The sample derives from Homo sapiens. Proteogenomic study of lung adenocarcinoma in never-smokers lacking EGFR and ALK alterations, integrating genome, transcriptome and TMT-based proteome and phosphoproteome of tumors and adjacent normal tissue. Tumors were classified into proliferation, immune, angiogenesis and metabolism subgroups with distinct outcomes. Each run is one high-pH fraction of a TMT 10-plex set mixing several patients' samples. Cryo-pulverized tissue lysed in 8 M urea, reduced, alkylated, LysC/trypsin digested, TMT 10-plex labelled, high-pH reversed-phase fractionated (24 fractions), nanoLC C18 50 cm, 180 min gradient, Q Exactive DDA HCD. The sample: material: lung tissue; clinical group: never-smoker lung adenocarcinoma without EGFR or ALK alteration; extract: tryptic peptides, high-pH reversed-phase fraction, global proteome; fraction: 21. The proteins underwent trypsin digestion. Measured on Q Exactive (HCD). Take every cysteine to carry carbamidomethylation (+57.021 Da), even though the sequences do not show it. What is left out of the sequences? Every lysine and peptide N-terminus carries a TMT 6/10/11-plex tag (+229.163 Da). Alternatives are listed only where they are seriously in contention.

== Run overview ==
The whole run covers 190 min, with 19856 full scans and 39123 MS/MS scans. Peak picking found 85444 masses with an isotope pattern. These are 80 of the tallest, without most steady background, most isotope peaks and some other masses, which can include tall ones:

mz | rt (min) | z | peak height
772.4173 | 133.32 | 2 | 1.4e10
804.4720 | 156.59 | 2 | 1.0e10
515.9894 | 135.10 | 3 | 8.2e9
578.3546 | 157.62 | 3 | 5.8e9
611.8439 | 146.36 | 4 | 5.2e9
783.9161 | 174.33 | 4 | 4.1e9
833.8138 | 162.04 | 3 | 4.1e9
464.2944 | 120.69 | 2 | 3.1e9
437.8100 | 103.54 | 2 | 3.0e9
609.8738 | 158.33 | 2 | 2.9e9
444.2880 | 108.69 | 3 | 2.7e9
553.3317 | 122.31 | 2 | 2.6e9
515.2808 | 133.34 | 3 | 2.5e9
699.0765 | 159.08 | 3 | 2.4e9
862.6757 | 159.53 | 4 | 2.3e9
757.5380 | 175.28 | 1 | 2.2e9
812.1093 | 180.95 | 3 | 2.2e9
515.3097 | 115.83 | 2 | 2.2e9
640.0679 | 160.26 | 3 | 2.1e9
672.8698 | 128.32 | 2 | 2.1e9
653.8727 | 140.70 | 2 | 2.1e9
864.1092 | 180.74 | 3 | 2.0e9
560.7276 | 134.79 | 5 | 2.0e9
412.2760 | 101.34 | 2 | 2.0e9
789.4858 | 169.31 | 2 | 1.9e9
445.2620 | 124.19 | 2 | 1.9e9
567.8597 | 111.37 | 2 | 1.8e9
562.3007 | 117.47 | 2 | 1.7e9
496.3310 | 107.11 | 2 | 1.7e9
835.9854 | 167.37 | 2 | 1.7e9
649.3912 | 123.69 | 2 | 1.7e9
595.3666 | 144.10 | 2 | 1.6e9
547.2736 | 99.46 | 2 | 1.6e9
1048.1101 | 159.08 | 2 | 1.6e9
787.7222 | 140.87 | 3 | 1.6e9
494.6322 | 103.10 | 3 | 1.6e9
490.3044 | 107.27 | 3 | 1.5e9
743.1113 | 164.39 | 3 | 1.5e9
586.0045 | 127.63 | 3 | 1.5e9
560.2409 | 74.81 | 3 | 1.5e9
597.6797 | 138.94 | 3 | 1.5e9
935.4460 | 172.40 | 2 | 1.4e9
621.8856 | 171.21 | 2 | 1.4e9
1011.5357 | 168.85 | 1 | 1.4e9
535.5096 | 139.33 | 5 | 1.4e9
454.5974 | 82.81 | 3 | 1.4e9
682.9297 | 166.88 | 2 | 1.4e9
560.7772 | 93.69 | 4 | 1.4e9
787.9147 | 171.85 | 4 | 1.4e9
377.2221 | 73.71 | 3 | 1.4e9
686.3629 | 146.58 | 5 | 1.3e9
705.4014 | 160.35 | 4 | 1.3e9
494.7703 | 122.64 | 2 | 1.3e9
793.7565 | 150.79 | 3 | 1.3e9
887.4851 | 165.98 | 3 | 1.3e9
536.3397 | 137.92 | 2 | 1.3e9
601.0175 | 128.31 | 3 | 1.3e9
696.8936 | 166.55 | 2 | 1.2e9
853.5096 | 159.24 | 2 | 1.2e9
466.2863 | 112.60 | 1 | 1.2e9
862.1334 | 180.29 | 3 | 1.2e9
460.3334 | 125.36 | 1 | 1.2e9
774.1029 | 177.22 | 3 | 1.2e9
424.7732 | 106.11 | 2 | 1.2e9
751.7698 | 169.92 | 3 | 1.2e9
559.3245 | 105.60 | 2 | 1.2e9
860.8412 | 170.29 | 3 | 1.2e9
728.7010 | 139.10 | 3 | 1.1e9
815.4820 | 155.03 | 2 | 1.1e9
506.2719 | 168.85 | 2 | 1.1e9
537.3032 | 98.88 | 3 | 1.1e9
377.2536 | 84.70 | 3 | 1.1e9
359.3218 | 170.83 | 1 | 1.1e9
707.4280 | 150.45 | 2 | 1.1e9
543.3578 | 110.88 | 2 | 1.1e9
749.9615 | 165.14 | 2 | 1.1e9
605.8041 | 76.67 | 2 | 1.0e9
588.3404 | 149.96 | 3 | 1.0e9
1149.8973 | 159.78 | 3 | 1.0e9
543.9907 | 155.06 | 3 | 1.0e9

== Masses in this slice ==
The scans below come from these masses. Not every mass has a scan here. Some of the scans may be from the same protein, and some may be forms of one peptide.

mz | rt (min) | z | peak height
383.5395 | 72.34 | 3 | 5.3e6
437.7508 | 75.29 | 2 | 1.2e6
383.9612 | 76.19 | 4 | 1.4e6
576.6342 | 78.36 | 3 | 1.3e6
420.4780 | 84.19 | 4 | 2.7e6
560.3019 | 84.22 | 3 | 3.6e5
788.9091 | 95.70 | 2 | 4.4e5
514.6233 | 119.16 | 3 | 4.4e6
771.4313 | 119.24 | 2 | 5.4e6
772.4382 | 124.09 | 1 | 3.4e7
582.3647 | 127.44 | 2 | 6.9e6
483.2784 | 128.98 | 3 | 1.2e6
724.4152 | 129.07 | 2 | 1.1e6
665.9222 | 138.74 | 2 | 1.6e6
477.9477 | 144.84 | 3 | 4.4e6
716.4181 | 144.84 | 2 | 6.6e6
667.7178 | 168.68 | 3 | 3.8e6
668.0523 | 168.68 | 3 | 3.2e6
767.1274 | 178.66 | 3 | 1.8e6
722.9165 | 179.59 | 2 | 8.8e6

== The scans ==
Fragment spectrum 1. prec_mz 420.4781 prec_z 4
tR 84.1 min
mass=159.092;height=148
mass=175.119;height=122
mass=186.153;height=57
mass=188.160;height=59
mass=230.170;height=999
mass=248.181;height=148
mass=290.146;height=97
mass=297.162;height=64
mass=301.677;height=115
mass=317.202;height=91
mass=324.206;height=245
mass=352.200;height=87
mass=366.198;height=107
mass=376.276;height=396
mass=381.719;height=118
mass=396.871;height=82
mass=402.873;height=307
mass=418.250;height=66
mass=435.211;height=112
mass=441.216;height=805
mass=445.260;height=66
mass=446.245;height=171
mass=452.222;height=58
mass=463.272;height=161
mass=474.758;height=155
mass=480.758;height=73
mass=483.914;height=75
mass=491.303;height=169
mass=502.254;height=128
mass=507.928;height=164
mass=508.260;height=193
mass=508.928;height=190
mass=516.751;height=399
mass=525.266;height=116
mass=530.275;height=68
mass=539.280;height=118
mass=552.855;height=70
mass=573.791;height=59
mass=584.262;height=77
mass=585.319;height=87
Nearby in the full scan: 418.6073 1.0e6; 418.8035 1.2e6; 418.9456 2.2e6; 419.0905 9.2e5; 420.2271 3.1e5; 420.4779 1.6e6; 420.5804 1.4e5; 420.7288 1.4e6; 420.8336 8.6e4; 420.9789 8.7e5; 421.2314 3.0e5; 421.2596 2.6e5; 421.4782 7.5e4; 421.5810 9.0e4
Match: SEREWDRDK (confidence 0.99)
Fragment assignments: [(159.092, "imm(W)"), (230.170, "intact tag"), (301.677, "b3++"), (317.202, "b1"), (324.206, "y3++"), (366.198, "b4++"), (376.276, "y1"), (381.719, "y4++"), (396.871, "b7+++"), (418.250, "a2"), (435.211, "b8+++"), (446.245, "b2"), (474.758, "y5++"), (491.303, "y2"), (516.751, "b6++"), (530.275, "y6-H2O++"), (539.280, "y6++"), (585.319, "b3-NH3")]

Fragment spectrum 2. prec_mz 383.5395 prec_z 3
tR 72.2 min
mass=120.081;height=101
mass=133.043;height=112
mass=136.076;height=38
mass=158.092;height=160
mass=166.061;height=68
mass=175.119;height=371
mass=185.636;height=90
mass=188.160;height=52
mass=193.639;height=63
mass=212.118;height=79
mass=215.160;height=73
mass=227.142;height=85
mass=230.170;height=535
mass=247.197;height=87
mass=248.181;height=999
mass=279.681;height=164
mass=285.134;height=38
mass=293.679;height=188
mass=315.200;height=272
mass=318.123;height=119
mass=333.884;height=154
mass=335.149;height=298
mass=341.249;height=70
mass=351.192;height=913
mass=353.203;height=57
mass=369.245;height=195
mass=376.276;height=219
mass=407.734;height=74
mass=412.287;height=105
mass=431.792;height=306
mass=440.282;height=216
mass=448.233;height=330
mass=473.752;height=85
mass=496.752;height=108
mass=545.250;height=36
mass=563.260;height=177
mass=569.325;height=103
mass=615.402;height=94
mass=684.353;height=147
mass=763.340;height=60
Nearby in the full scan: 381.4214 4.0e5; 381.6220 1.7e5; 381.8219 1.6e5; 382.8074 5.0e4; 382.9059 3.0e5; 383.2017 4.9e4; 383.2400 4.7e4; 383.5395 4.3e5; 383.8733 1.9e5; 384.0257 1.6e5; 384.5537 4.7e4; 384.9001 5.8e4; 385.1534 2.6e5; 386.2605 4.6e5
Match: RAEDLCR (confidence 0.99)
Fragment assignments: [(133.043, "imm(C(cam))"), (158.092, "y1-NH3"), (175.119, "y1"), (193.639, "b1++"), (230.170, "intact tag"), (293.679, "b3++"), (318.123, "y2-NH3"), (335.149, "y2"), (351.192, "b4++"), (407.734, "b5++"), (440.282, "b2-NH3"), (448.233, "y3"), (545.250, "y4-H2O"), (563.260, "y4"), (569.325, "b3-NH3"), (684.353, "b4-NH3"), (763.340, "y6")]

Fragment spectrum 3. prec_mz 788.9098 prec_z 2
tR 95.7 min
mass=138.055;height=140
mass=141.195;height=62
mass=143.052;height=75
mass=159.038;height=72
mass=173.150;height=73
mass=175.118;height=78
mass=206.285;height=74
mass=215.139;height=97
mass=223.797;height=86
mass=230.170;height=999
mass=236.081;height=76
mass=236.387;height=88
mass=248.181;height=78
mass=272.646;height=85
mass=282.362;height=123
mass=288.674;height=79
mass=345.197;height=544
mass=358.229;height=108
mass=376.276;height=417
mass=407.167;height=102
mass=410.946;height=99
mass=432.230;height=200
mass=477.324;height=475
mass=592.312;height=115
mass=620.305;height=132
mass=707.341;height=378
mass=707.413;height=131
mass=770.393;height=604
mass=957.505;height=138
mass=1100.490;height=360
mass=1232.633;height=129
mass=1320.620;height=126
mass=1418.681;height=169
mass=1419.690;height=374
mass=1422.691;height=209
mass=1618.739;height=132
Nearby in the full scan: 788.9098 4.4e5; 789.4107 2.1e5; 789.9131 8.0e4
Match: DSSTSYTETK (confidence 0.99)
Fragment assignments: [(230.170, "intact tag"), (345.197, "b1"), (376.276, "y1"), (432.230, "b2"), (477.324, "y2"), (592.312, "a4"), (620.305, "b4"), (707.341, "b5"), (707.413, "y4"), (957.505, "y6"), (1100.490, "b8")]

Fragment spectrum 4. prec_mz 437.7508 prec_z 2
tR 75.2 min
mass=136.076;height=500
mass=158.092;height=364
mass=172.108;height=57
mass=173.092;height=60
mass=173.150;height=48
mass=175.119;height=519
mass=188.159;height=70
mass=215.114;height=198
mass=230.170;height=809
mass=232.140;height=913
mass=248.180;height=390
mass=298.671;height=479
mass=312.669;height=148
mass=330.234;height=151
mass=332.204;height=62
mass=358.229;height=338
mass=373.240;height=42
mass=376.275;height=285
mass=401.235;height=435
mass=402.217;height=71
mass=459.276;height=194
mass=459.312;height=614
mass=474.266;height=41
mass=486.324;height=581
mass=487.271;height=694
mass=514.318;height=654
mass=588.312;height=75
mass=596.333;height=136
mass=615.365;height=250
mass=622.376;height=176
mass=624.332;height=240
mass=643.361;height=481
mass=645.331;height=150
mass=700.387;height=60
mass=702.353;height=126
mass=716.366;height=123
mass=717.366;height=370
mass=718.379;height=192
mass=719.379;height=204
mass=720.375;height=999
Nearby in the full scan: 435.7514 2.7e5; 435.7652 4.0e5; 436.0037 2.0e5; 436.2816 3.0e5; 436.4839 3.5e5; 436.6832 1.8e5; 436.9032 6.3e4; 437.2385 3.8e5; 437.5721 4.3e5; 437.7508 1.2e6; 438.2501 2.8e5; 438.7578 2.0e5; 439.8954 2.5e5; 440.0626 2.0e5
Match: GGGLEGR (confidence 0.65)
Fragment assignments: [(158.092, "y1-NH3"), (175.119, "y1"), (215.114, "y2-NH3"), (230.170, "intact tag"), (232.140, "y2"), (373.240, "a3"), (401.235, "b3"), (474.266, "y4"), (486.324, "a4"), (514.318, "b4"), (588.312, "y6"), (615.365, "a5"), (643.361, "b5"), (700.387, "b6")]

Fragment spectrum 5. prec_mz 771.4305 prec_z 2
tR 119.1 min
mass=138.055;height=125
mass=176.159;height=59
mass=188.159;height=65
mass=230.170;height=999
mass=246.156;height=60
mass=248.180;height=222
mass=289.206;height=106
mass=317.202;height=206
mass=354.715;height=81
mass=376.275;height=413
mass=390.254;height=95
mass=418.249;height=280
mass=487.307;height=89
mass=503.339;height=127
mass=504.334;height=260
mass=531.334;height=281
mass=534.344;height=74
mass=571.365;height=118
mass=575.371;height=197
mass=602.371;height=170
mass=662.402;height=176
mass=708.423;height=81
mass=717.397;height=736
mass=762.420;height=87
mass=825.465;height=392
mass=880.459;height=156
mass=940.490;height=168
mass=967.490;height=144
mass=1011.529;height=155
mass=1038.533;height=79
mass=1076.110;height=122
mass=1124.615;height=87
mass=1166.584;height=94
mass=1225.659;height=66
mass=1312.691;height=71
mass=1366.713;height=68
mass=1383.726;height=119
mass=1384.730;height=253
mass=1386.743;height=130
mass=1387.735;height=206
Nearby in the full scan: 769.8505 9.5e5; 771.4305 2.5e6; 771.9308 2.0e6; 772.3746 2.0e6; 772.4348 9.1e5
Match: STLADYSAQK (confidence 0.99)
Fragment assignments: [(230.170, "intact tag"), (289.206, "a1"), (317.202, "b1"), (376.275, "y1"), (390.254, "a2"), (418.249, "b2"), (487.307, "y2-NH3"), (503.339, "a3"), (504.334, "y2"), (531.334, "b3"), (575.371, "y3"), (602.371, "b4"), (662.402, "y4"), (717.397, "b5"), (762.420, "parent-H2O++"), (825.465, "y5"), (880.459, "b6"), (940.490, "y6"), (967.490, "b7"), (1011.529, "y7"), (1038.533, "b8"), (1124.615, "y8"), (1166.584, "b9"), (1225.659, "y9")]

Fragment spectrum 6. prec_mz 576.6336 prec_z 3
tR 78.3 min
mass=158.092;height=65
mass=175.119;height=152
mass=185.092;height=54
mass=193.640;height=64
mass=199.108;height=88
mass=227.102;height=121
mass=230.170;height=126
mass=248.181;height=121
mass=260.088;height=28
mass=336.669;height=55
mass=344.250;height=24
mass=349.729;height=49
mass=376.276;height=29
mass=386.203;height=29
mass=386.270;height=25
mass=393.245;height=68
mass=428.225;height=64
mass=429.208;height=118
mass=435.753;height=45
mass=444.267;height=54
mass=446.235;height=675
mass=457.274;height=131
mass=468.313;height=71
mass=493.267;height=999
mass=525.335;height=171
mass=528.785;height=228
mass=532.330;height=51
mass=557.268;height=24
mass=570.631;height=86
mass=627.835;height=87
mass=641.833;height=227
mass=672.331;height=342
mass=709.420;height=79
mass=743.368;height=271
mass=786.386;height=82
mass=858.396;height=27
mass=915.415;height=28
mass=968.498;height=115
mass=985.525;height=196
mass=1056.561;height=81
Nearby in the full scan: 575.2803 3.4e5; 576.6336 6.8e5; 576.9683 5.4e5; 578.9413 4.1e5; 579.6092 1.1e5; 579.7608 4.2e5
Match: RVGPSSGDAPEPSSR (confidence 0.99)
Fragment assignments: [(158.092, "y1-NH3"), (175.119, "y1"), (185.092, "internal-PS"), (193.640, "b1++"), (199.108, "internal-PE-CO"), (227.102, "internal-PE"), (230.170, "intact tag"), (260.088, "internal-SGD"), (336.669, "y6++"), (386.270, "b1"), (428.225, "y4-H2O"), (429.208, "y4-NH3"), (435.753, "b7++"), (446.235, "y4"), (468.313, "b2-NH3"), (493.267, "b8++"), (525.335, "b3-NH3"), (528.785, "b9++"), (557.268, "y5-H2O"), (570.631, "parent-H2O+++"), (641.833, "b11++"), (672.331, "y6"), (709.420, "b5-NH3"), (743.368, "y7"), (858.396, "y8"), (915.415, "y9"), (968.498, "b8-NH3"), (985.525, "b8"), (1056.561, "b9")]

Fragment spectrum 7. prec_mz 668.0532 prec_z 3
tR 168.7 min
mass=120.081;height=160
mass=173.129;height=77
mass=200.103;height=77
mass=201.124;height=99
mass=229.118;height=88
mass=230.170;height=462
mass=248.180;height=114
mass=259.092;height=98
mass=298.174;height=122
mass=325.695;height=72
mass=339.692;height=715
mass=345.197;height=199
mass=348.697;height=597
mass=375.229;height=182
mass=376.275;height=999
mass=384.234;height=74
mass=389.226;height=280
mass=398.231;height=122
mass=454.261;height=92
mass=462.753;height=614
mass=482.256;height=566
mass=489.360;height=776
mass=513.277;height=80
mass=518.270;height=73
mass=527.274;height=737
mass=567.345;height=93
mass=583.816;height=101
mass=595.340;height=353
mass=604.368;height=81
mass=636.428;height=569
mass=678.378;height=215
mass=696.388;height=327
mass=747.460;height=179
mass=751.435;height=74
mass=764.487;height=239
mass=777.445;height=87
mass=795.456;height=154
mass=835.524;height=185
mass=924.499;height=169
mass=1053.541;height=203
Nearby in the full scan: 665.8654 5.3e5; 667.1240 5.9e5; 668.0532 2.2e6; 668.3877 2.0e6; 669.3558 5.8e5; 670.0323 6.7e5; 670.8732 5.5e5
Match: DHLTVEELAQFLK isolated at M+1 (confidence 0.99)
Fragment assignments: [(120.081, "imm(F)"), (173.129, "internal-TV-CO"), (200.103, "internal-AQ"), (201.124, "internal-TV"), (229.118, "internal-VE"), (230.170, "intact tag"), (259.092, "internal-EE"), (298.174, "b3++"), (339.692, "b4-H2O++"), (345.197, "b1"), (348.697, "b4++"), (376.275, "y1"), (389.226, "b5-H2O++"), (398.231, "b5++"), (454.261, "a2"), (462.753, "b6++"), (482.256, "b2"), (489.360, "y2"), (518.270, "b7-H2O++"), (527.274, "b7++"), (567.345, "a3"), (583.816, "b8++"), (595.340, "b3"), (636.428, "y3"), (678.378, "b4-H2O"), (696.388, "b4"), (747.460, "y4-NH3"), (764.487, "y4"), (777.445, "b5-H2O"), (795.456, "b5"), (835.524, "y5"), (924.499, "b6"), (1053.541, "b7")]

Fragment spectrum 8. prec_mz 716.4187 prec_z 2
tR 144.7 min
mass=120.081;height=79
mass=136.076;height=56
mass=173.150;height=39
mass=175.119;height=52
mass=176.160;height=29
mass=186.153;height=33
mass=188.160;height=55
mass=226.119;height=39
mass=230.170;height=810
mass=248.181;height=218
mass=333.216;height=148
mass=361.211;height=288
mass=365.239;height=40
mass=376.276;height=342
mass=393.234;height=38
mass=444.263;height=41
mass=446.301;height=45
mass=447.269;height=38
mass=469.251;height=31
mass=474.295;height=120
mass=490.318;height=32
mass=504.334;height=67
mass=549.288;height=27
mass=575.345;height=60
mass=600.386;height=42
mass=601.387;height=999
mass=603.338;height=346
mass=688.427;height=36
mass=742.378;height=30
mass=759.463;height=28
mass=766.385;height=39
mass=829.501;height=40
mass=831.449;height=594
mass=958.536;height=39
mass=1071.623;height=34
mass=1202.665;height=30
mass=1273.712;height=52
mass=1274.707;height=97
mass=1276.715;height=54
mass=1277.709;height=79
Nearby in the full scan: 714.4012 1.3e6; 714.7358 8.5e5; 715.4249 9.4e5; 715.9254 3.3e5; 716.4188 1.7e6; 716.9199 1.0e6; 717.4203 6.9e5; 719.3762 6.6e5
Match: MLEIDPQK (confidence 0.99)
Fragment assignments: [(226.119, "internal-PQ"), (230.170, "intact tag"), (333.216, "a1"), (361.211, "b1"), (376.276, "y1"), (446.301, "a2"), (474.295, "b2"), (504.334, "y2"), (575.345, "a3"), (601.387, "y3"), (603.338, "b3"), (829.501, "y5"), (831.449, "b5"), (958.536, "y6"), (1071.623, "y7")]

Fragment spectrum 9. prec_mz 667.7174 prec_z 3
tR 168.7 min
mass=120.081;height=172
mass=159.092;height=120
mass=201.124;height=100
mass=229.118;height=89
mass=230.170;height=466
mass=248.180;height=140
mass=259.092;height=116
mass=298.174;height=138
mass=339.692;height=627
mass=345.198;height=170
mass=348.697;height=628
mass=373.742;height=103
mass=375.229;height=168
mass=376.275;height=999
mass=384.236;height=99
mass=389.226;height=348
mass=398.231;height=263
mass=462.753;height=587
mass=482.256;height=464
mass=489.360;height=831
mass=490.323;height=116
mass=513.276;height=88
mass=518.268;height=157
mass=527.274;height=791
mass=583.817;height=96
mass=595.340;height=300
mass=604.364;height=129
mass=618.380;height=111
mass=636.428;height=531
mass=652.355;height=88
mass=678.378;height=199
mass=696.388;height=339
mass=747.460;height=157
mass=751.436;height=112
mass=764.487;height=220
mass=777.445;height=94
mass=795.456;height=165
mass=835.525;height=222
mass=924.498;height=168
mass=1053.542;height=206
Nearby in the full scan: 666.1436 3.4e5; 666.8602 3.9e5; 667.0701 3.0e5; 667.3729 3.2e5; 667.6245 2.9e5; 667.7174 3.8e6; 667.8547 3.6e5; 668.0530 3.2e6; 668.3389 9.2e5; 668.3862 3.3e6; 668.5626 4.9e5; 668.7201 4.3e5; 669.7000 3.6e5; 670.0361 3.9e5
Match: DHLTVEELAQFLK (confidence 0.99)
Fragment assignments: [(120.081, "imm(F)"), (201.124, "internal-TV"), (229.118, "internal-VE"), (230.170, "intact tag"), (259.092, "internal-EE"), (298.174, "b3++"), (339.692, "b4-H2O++"), (345.198, "b1"), (348.697, "b4++"), (376.275, "y1"), (389.226, "b5-H2O++"), (398.231, "b5++"), (462.753, "b6++"), (482.256, "b2"), (489.360, "y2"), (518.268, "b7-H2O++"), (527.274, "b7++"), (583.817, "b8++"), (595.340, "b3"), (636.428, "y3"), (678.378, "b4-H2O"), (696.388, "b4"), (747.460, "y4-NH3"), (764.487, "y4"), (777.445, "b5-H2O"), (795.456, "b5"), (835.525, "y5"), (924.498, "b6"), (1053.542, "b7")]

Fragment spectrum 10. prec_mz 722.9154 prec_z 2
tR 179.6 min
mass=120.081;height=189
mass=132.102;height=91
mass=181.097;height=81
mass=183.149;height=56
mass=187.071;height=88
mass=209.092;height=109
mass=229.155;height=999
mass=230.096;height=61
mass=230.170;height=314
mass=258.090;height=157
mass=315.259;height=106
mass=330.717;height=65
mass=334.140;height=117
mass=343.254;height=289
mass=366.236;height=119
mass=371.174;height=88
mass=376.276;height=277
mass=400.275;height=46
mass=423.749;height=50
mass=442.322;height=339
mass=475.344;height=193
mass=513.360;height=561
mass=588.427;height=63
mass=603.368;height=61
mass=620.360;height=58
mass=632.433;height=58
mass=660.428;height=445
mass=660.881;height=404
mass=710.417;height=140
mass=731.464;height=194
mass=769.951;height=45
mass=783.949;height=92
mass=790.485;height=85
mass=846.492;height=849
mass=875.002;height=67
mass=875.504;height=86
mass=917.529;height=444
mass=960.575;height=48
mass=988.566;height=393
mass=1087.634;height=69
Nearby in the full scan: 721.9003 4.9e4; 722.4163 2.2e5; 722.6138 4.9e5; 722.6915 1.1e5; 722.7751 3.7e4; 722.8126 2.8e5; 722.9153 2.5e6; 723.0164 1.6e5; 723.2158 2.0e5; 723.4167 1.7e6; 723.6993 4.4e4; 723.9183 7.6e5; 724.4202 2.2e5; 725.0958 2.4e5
Match: IVAFADAAVEPI (confidence 0.99)
Fragment assignments: [(120.081, "imm(F)"), (132.102, "y1"), (187.071, "internal-AD"), (229.155, "y2"), (230.170, "intact tag"), (315.259, "a1"), (334.140, "internal-FAD"), (343.254, "b1"), (442.322, "b2"), (513.360, "b3"), (632.433, "a4"), (660.428, "b4"), (731.464, "b5"), (846.492, "b6"), (917.529, "b7"), (960.575, "a8"), (988.566, "b8"), (1087.634, "b9")]

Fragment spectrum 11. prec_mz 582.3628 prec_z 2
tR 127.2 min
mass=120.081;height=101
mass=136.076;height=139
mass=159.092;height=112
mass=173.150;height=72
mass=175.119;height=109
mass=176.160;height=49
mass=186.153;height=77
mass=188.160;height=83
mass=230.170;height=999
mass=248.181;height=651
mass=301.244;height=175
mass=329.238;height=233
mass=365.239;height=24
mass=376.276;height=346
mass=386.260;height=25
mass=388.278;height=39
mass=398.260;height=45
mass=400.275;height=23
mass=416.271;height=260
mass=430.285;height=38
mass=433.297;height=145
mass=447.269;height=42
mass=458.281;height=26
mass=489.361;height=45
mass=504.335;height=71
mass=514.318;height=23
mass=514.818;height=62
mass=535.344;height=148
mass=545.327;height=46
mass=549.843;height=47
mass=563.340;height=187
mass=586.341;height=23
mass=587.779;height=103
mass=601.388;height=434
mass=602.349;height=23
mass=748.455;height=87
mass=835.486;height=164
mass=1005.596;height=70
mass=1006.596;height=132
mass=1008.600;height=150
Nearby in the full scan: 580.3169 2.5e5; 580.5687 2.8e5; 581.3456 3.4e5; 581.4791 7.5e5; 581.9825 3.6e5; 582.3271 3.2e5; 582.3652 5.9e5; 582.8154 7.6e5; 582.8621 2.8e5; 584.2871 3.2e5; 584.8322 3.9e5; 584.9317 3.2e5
Match: VSFPAGK (confidence 0.99)
Fragment assignments: [(120.081, "imm(F)"), (230.170, "intact tag"), (301.244, "a1"), (329.238, "b1"), (376.276, "y1"), (388.278, "a2"), (398.260, "b2-H2O"), (416.271, "b2"), (433.297, "y2"), (504.335, "y3"), (535.344, "a3"), (545.327, "b3-H2O"), (563.340, "b3"), (601.388, "y4"), (748.455, "y5"), (835.486, "y6")]

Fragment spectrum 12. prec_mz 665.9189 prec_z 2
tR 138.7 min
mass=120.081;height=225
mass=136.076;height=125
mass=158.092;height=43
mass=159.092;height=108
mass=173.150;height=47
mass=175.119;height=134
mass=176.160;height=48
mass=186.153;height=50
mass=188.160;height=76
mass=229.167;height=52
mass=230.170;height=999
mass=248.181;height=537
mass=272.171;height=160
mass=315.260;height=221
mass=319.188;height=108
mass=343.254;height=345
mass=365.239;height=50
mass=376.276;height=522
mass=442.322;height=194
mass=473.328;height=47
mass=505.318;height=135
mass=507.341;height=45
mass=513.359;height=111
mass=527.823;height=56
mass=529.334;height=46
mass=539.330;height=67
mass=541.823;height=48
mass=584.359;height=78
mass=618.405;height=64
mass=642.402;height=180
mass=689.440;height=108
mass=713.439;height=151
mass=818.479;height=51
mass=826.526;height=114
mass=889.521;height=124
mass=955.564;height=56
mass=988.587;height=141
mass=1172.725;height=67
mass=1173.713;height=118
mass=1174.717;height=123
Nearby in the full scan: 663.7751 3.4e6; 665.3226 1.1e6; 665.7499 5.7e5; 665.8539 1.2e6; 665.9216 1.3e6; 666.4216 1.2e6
Match: IVAEAIEK (confidence 0.99)
Fragment assignments: [(230.170, "intact tag"), (315.260, "a1"), (343.254, "b1"), (376.276, "y1"), (442.322, "b2"), (505.318, "y2"), (513.359, "b3"), (618.405, "y3"), (642.402, "b4"), (689.440, "y4"), (713.439, "b5"), (818.479, "y5"), (826.526, "b6"), (889.521, "y6"), (955.564, "b7"), (988.587, "y7")]

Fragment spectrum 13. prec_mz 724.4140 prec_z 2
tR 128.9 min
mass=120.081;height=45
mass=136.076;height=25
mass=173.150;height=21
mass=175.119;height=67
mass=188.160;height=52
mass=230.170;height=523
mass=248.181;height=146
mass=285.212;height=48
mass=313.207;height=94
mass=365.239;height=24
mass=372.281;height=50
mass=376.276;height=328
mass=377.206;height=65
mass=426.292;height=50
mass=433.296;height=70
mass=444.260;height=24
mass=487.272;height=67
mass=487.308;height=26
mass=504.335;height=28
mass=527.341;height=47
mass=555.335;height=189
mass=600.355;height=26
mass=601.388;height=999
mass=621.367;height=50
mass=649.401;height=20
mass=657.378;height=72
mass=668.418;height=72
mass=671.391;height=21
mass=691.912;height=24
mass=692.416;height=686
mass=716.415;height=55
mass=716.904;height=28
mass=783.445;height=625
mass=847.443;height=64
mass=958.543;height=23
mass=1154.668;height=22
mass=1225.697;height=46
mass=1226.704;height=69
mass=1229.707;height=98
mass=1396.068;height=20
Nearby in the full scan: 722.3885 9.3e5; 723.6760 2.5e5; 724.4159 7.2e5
Against scan 8, the neutral mass is about 15.99 Da heavier. Recurring here: scan 8's y1, y2, y3 and y6. Moved by the same mass: that scan's b1 to 377.206, b5 to 847.443.
Match: M(ox)LEIDPQK (confidence 0.99)
Fragment assignments: [(230.170, "intact tag"), (376.276, "y1"), (377.206, "b1"), (426.292, "b2-CH4SO"), (487.308, "y2-NH3"), (504.335, "y2"), (555.335, "b3-CH4SO"), (601.388, "y3"), (668.418, "b4-CH4SO"), (692.416, "parent-CH4SO++"), (716.415, "y4"), (783.445, "b5-CH4SO"), (847.443, "b5"), (958.543, "y6")]

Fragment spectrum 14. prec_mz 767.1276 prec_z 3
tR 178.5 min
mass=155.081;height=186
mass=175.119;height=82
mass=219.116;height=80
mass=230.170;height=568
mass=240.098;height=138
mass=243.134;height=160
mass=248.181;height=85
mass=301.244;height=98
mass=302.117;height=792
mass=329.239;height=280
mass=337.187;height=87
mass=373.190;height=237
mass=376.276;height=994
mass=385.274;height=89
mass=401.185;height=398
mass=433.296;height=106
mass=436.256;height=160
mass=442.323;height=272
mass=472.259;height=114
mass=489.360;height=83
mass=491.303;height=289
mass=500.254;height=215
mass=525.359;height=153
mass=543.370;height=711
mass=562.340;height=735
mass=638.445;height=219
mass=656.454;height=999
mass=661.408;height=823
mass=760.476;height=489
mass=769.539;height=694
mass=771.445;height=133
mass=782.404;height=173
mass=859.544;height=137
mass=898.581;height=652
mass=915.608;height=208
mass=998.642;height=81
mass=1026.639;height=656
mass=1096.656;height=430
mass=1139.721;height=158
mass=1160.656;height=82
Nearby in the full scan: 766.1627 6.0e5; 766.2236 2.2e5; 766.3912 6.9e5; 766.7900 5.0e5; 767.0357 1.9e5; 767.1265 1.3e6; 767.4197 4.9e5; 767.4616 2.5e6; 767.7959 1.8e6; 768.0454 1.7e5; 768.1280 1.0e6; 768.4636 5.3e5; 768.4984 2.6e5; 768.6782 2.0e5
Match: VLTILEQIPGM(ox)VVVADK (confidence 0.99)
Fragment assignments: [(155.081, "internal-PG"), (230.170, "intact tag"), (243.134, "internal-LE"), (301.244, "a1"), (302.117, "internal-PGM(ox)"), (329.239, "b1"), (376.276, "y1"), (401.185, "internal-PGM(ox)V"), (442.323, "b2"), (491.303, "y2"), (500.254, "internal-PGM(ox)VV"), (525.359, "b3-H2O"), (543.370, "b3"), (562.340, "y3"), (638.445, "b4-H2O"), (656.454, "b4"), (661.408, "y4"), (760.476, "y5"), (769.539, "b5"), (859.544, "y6"), (898.581, "b6"), (998.642, "a7"), (1026.639, "b7"), (1096.656, "y9-CH4SO"), (1139.721, "b8"), (1160.656, "y9")]

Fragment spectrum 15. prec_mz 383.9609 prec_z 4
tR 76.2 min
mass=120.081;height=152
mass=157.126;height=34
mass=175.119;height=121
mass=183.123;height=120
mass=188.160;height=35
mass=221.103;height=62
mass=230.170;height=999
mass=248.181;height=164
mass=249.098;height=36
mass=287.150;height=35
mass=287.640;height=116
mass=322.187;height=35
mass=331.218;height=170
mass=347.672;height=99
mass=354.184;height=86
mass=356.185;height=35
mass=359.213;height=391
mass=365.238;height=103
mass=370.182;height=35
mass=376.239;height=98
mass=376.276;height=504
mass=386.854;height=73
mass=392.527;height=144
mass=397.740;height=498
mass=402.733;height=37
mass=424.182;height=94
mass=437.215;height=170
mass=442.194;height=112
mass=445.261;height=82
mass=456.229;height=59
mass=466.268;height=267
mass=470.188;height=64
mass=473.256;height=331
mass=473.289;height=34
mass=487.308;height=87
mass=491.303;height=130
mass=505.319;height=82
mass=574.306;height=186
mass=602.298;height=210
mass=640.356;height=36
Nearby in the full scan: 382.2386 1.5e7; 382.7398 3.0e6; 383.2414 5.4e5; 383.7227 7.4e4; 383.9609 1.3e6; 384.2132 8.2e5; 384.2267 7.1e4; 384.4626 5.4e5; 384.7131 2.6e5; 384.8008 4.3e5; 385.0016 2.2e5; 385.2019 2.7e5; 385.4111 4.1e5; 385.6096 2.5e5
Match: ENEHFRDK (confidence 0.95)
Fragment assignments: [(120.081, "imm(F)"), (230.170, "intact tag"), (331.218, "a1"), (359.213, "b1"), (370.182, "b4++"), (376.276, "y1"), (397.740, "y4++"), (445.261, "a2"), (456.229, "b2-NH3"), (466.268, "y5++"), (473.256, "b2"), (473.289, "y2-H2O"), (491.303, "y2"), (574.306, "a3"), (602.298, "b3")]

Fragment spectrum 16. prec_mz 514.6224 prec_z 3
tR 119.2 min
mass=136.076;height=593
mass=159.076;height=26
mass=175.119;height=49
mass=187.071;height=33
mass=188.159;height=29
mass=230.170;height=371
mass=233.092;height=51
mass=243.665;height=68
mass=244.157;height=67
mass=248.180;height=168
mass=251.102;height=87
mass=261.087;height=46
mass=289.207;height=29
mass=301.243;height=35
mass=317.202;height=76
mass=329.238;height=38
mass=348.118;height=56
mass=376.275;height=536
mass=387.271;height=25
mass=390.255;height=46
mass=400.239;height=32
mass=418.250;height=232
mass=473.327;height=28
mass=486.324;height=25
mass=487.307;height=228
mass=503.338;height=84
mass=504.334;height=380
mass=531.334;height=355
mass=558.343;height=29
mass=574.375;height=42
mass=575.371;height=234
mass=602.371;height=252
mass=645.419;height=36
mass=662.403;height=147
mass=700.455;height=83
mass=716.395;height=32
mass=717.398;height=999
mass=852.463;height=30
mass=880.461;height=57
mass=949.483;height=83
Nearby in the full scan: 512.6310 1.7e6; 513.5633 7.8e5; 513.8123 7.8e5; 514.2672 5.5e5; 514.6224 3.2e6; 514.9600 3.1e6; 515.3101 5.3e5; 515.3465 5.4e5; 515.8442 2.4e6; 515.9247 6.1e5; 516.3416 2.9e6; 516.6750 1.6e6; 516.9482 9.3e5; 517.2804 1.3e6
Same neutral mass as scan 5, at another charge and at about the same time. Recurring here: scan 5's b3, b4, b5, b6, y1, y2, y3 and y4.
Match: STLADYSAQK (confidence 0.99)
Fragment assignments: [(136.076, "imm(Y)"), (159.076, "internal-SA"), (187.071, "internal-AD"), (230.170, "intact tag"), (233.092, "internal-YS-H2O"), (244.157, "y2-NH3++"), (251.102, "internal-YS"), (289.207, "a1"), (317.202, "b1"), (376.275, "y1"), (390.255, "a2"), (400.239, "b2-H2O"), (418.250, "b2"), (486.324, "y2-H2O"), (487.307, "y2-NH3"), (503.338, "a3"), (504.334, "y2"), (531.334, "b3"), (558.343, "y3-NH3"), (574.375, "a4"), (575.371, "y3"), (602.371, "b4"), (662.403, "y4"), (717.398, "b5"), (852.463, "a6"), (880.461, "b6"), (949.483, "b7-H2O")]

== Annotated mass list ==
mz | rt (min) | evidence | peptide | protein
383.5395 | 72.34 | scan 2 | RAEDLCR | LUZP1
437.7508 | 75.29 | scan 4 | GGGLEGR (uncertain) | PLCH1, if the peptide is right
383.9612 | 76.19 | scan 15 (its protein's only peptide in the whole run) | ENEHFRDK | PNPLA8 (rests on one peptide)
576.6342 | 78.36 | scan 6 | RVGPSSGDAPEPSSR | LUZP1
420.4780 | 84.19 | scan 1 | SEREWDRDK | ACIN1
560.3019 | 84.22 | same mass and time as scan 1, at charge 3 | SEREWDRDK | ACIN1
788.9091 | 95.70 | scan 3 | DSSTSYTETK | ACIN1
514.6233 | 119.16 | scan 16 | STLADYSAQK | ACIN1
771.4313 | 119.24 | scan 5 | STLADYSAQK | ACIN1
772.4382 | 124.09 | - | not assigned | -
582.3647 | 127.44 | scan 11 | VSFPAGK | PLBD2
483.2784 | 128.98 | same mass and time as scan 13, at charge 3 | M(ox)LEIDPQK | ACAT1
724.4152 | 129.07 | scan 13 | M(ox)LEIDPQK | ACAT1
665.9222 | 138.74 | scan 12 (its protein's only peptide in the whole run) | IVAEAIEK | AKAP11 (rests on one peptide)
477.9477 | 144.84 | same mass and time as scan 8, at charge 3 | MLEIDPQK | ACAT1
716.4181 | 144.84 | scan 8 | MLEIDPQK | ACAT1
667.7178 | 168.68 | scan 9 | DHLTVEELAQFLK | PLCH1
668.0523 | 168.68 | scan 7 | DHLTVEELAQFLK isolated at M+1 | PLCH1
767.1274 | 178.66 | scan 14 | VLTILEQIPGM(ox)VVVADK | PLBD2
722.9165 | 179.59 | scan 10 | IVAFADAAVEPI | ACAT1

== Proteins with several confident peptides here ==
- Scans 1, 3, 5 and 16: 3 peptides of Apoptotic chromatin condensation inducer in the nucleus (ACIN1, Q9UKV3). These scans cover residues 507-516, 663-672 and 1161-1169 of its 1341 residues.
- Scans 2 and 6: 2 peptides of Leucine zipper protein 1 (LUZP1, Q86V48). These scans cover residues 84-90 and 977-991 of its 1076 residues.
- Scans 8, 10 and 13: 2 peptides of Acetyl-CoA acetyltransferase, mitochondrial (ACAT1, P24752). These scans cover residues 312-323 and 366-373 of its 427 residues.
- Scans 11 and 14: 2 peptides of Putative phospholipase B-like 2 (PLBD2, Q8NHP8). These scans cover residues 200-206 and 397-413 of its 589 residues.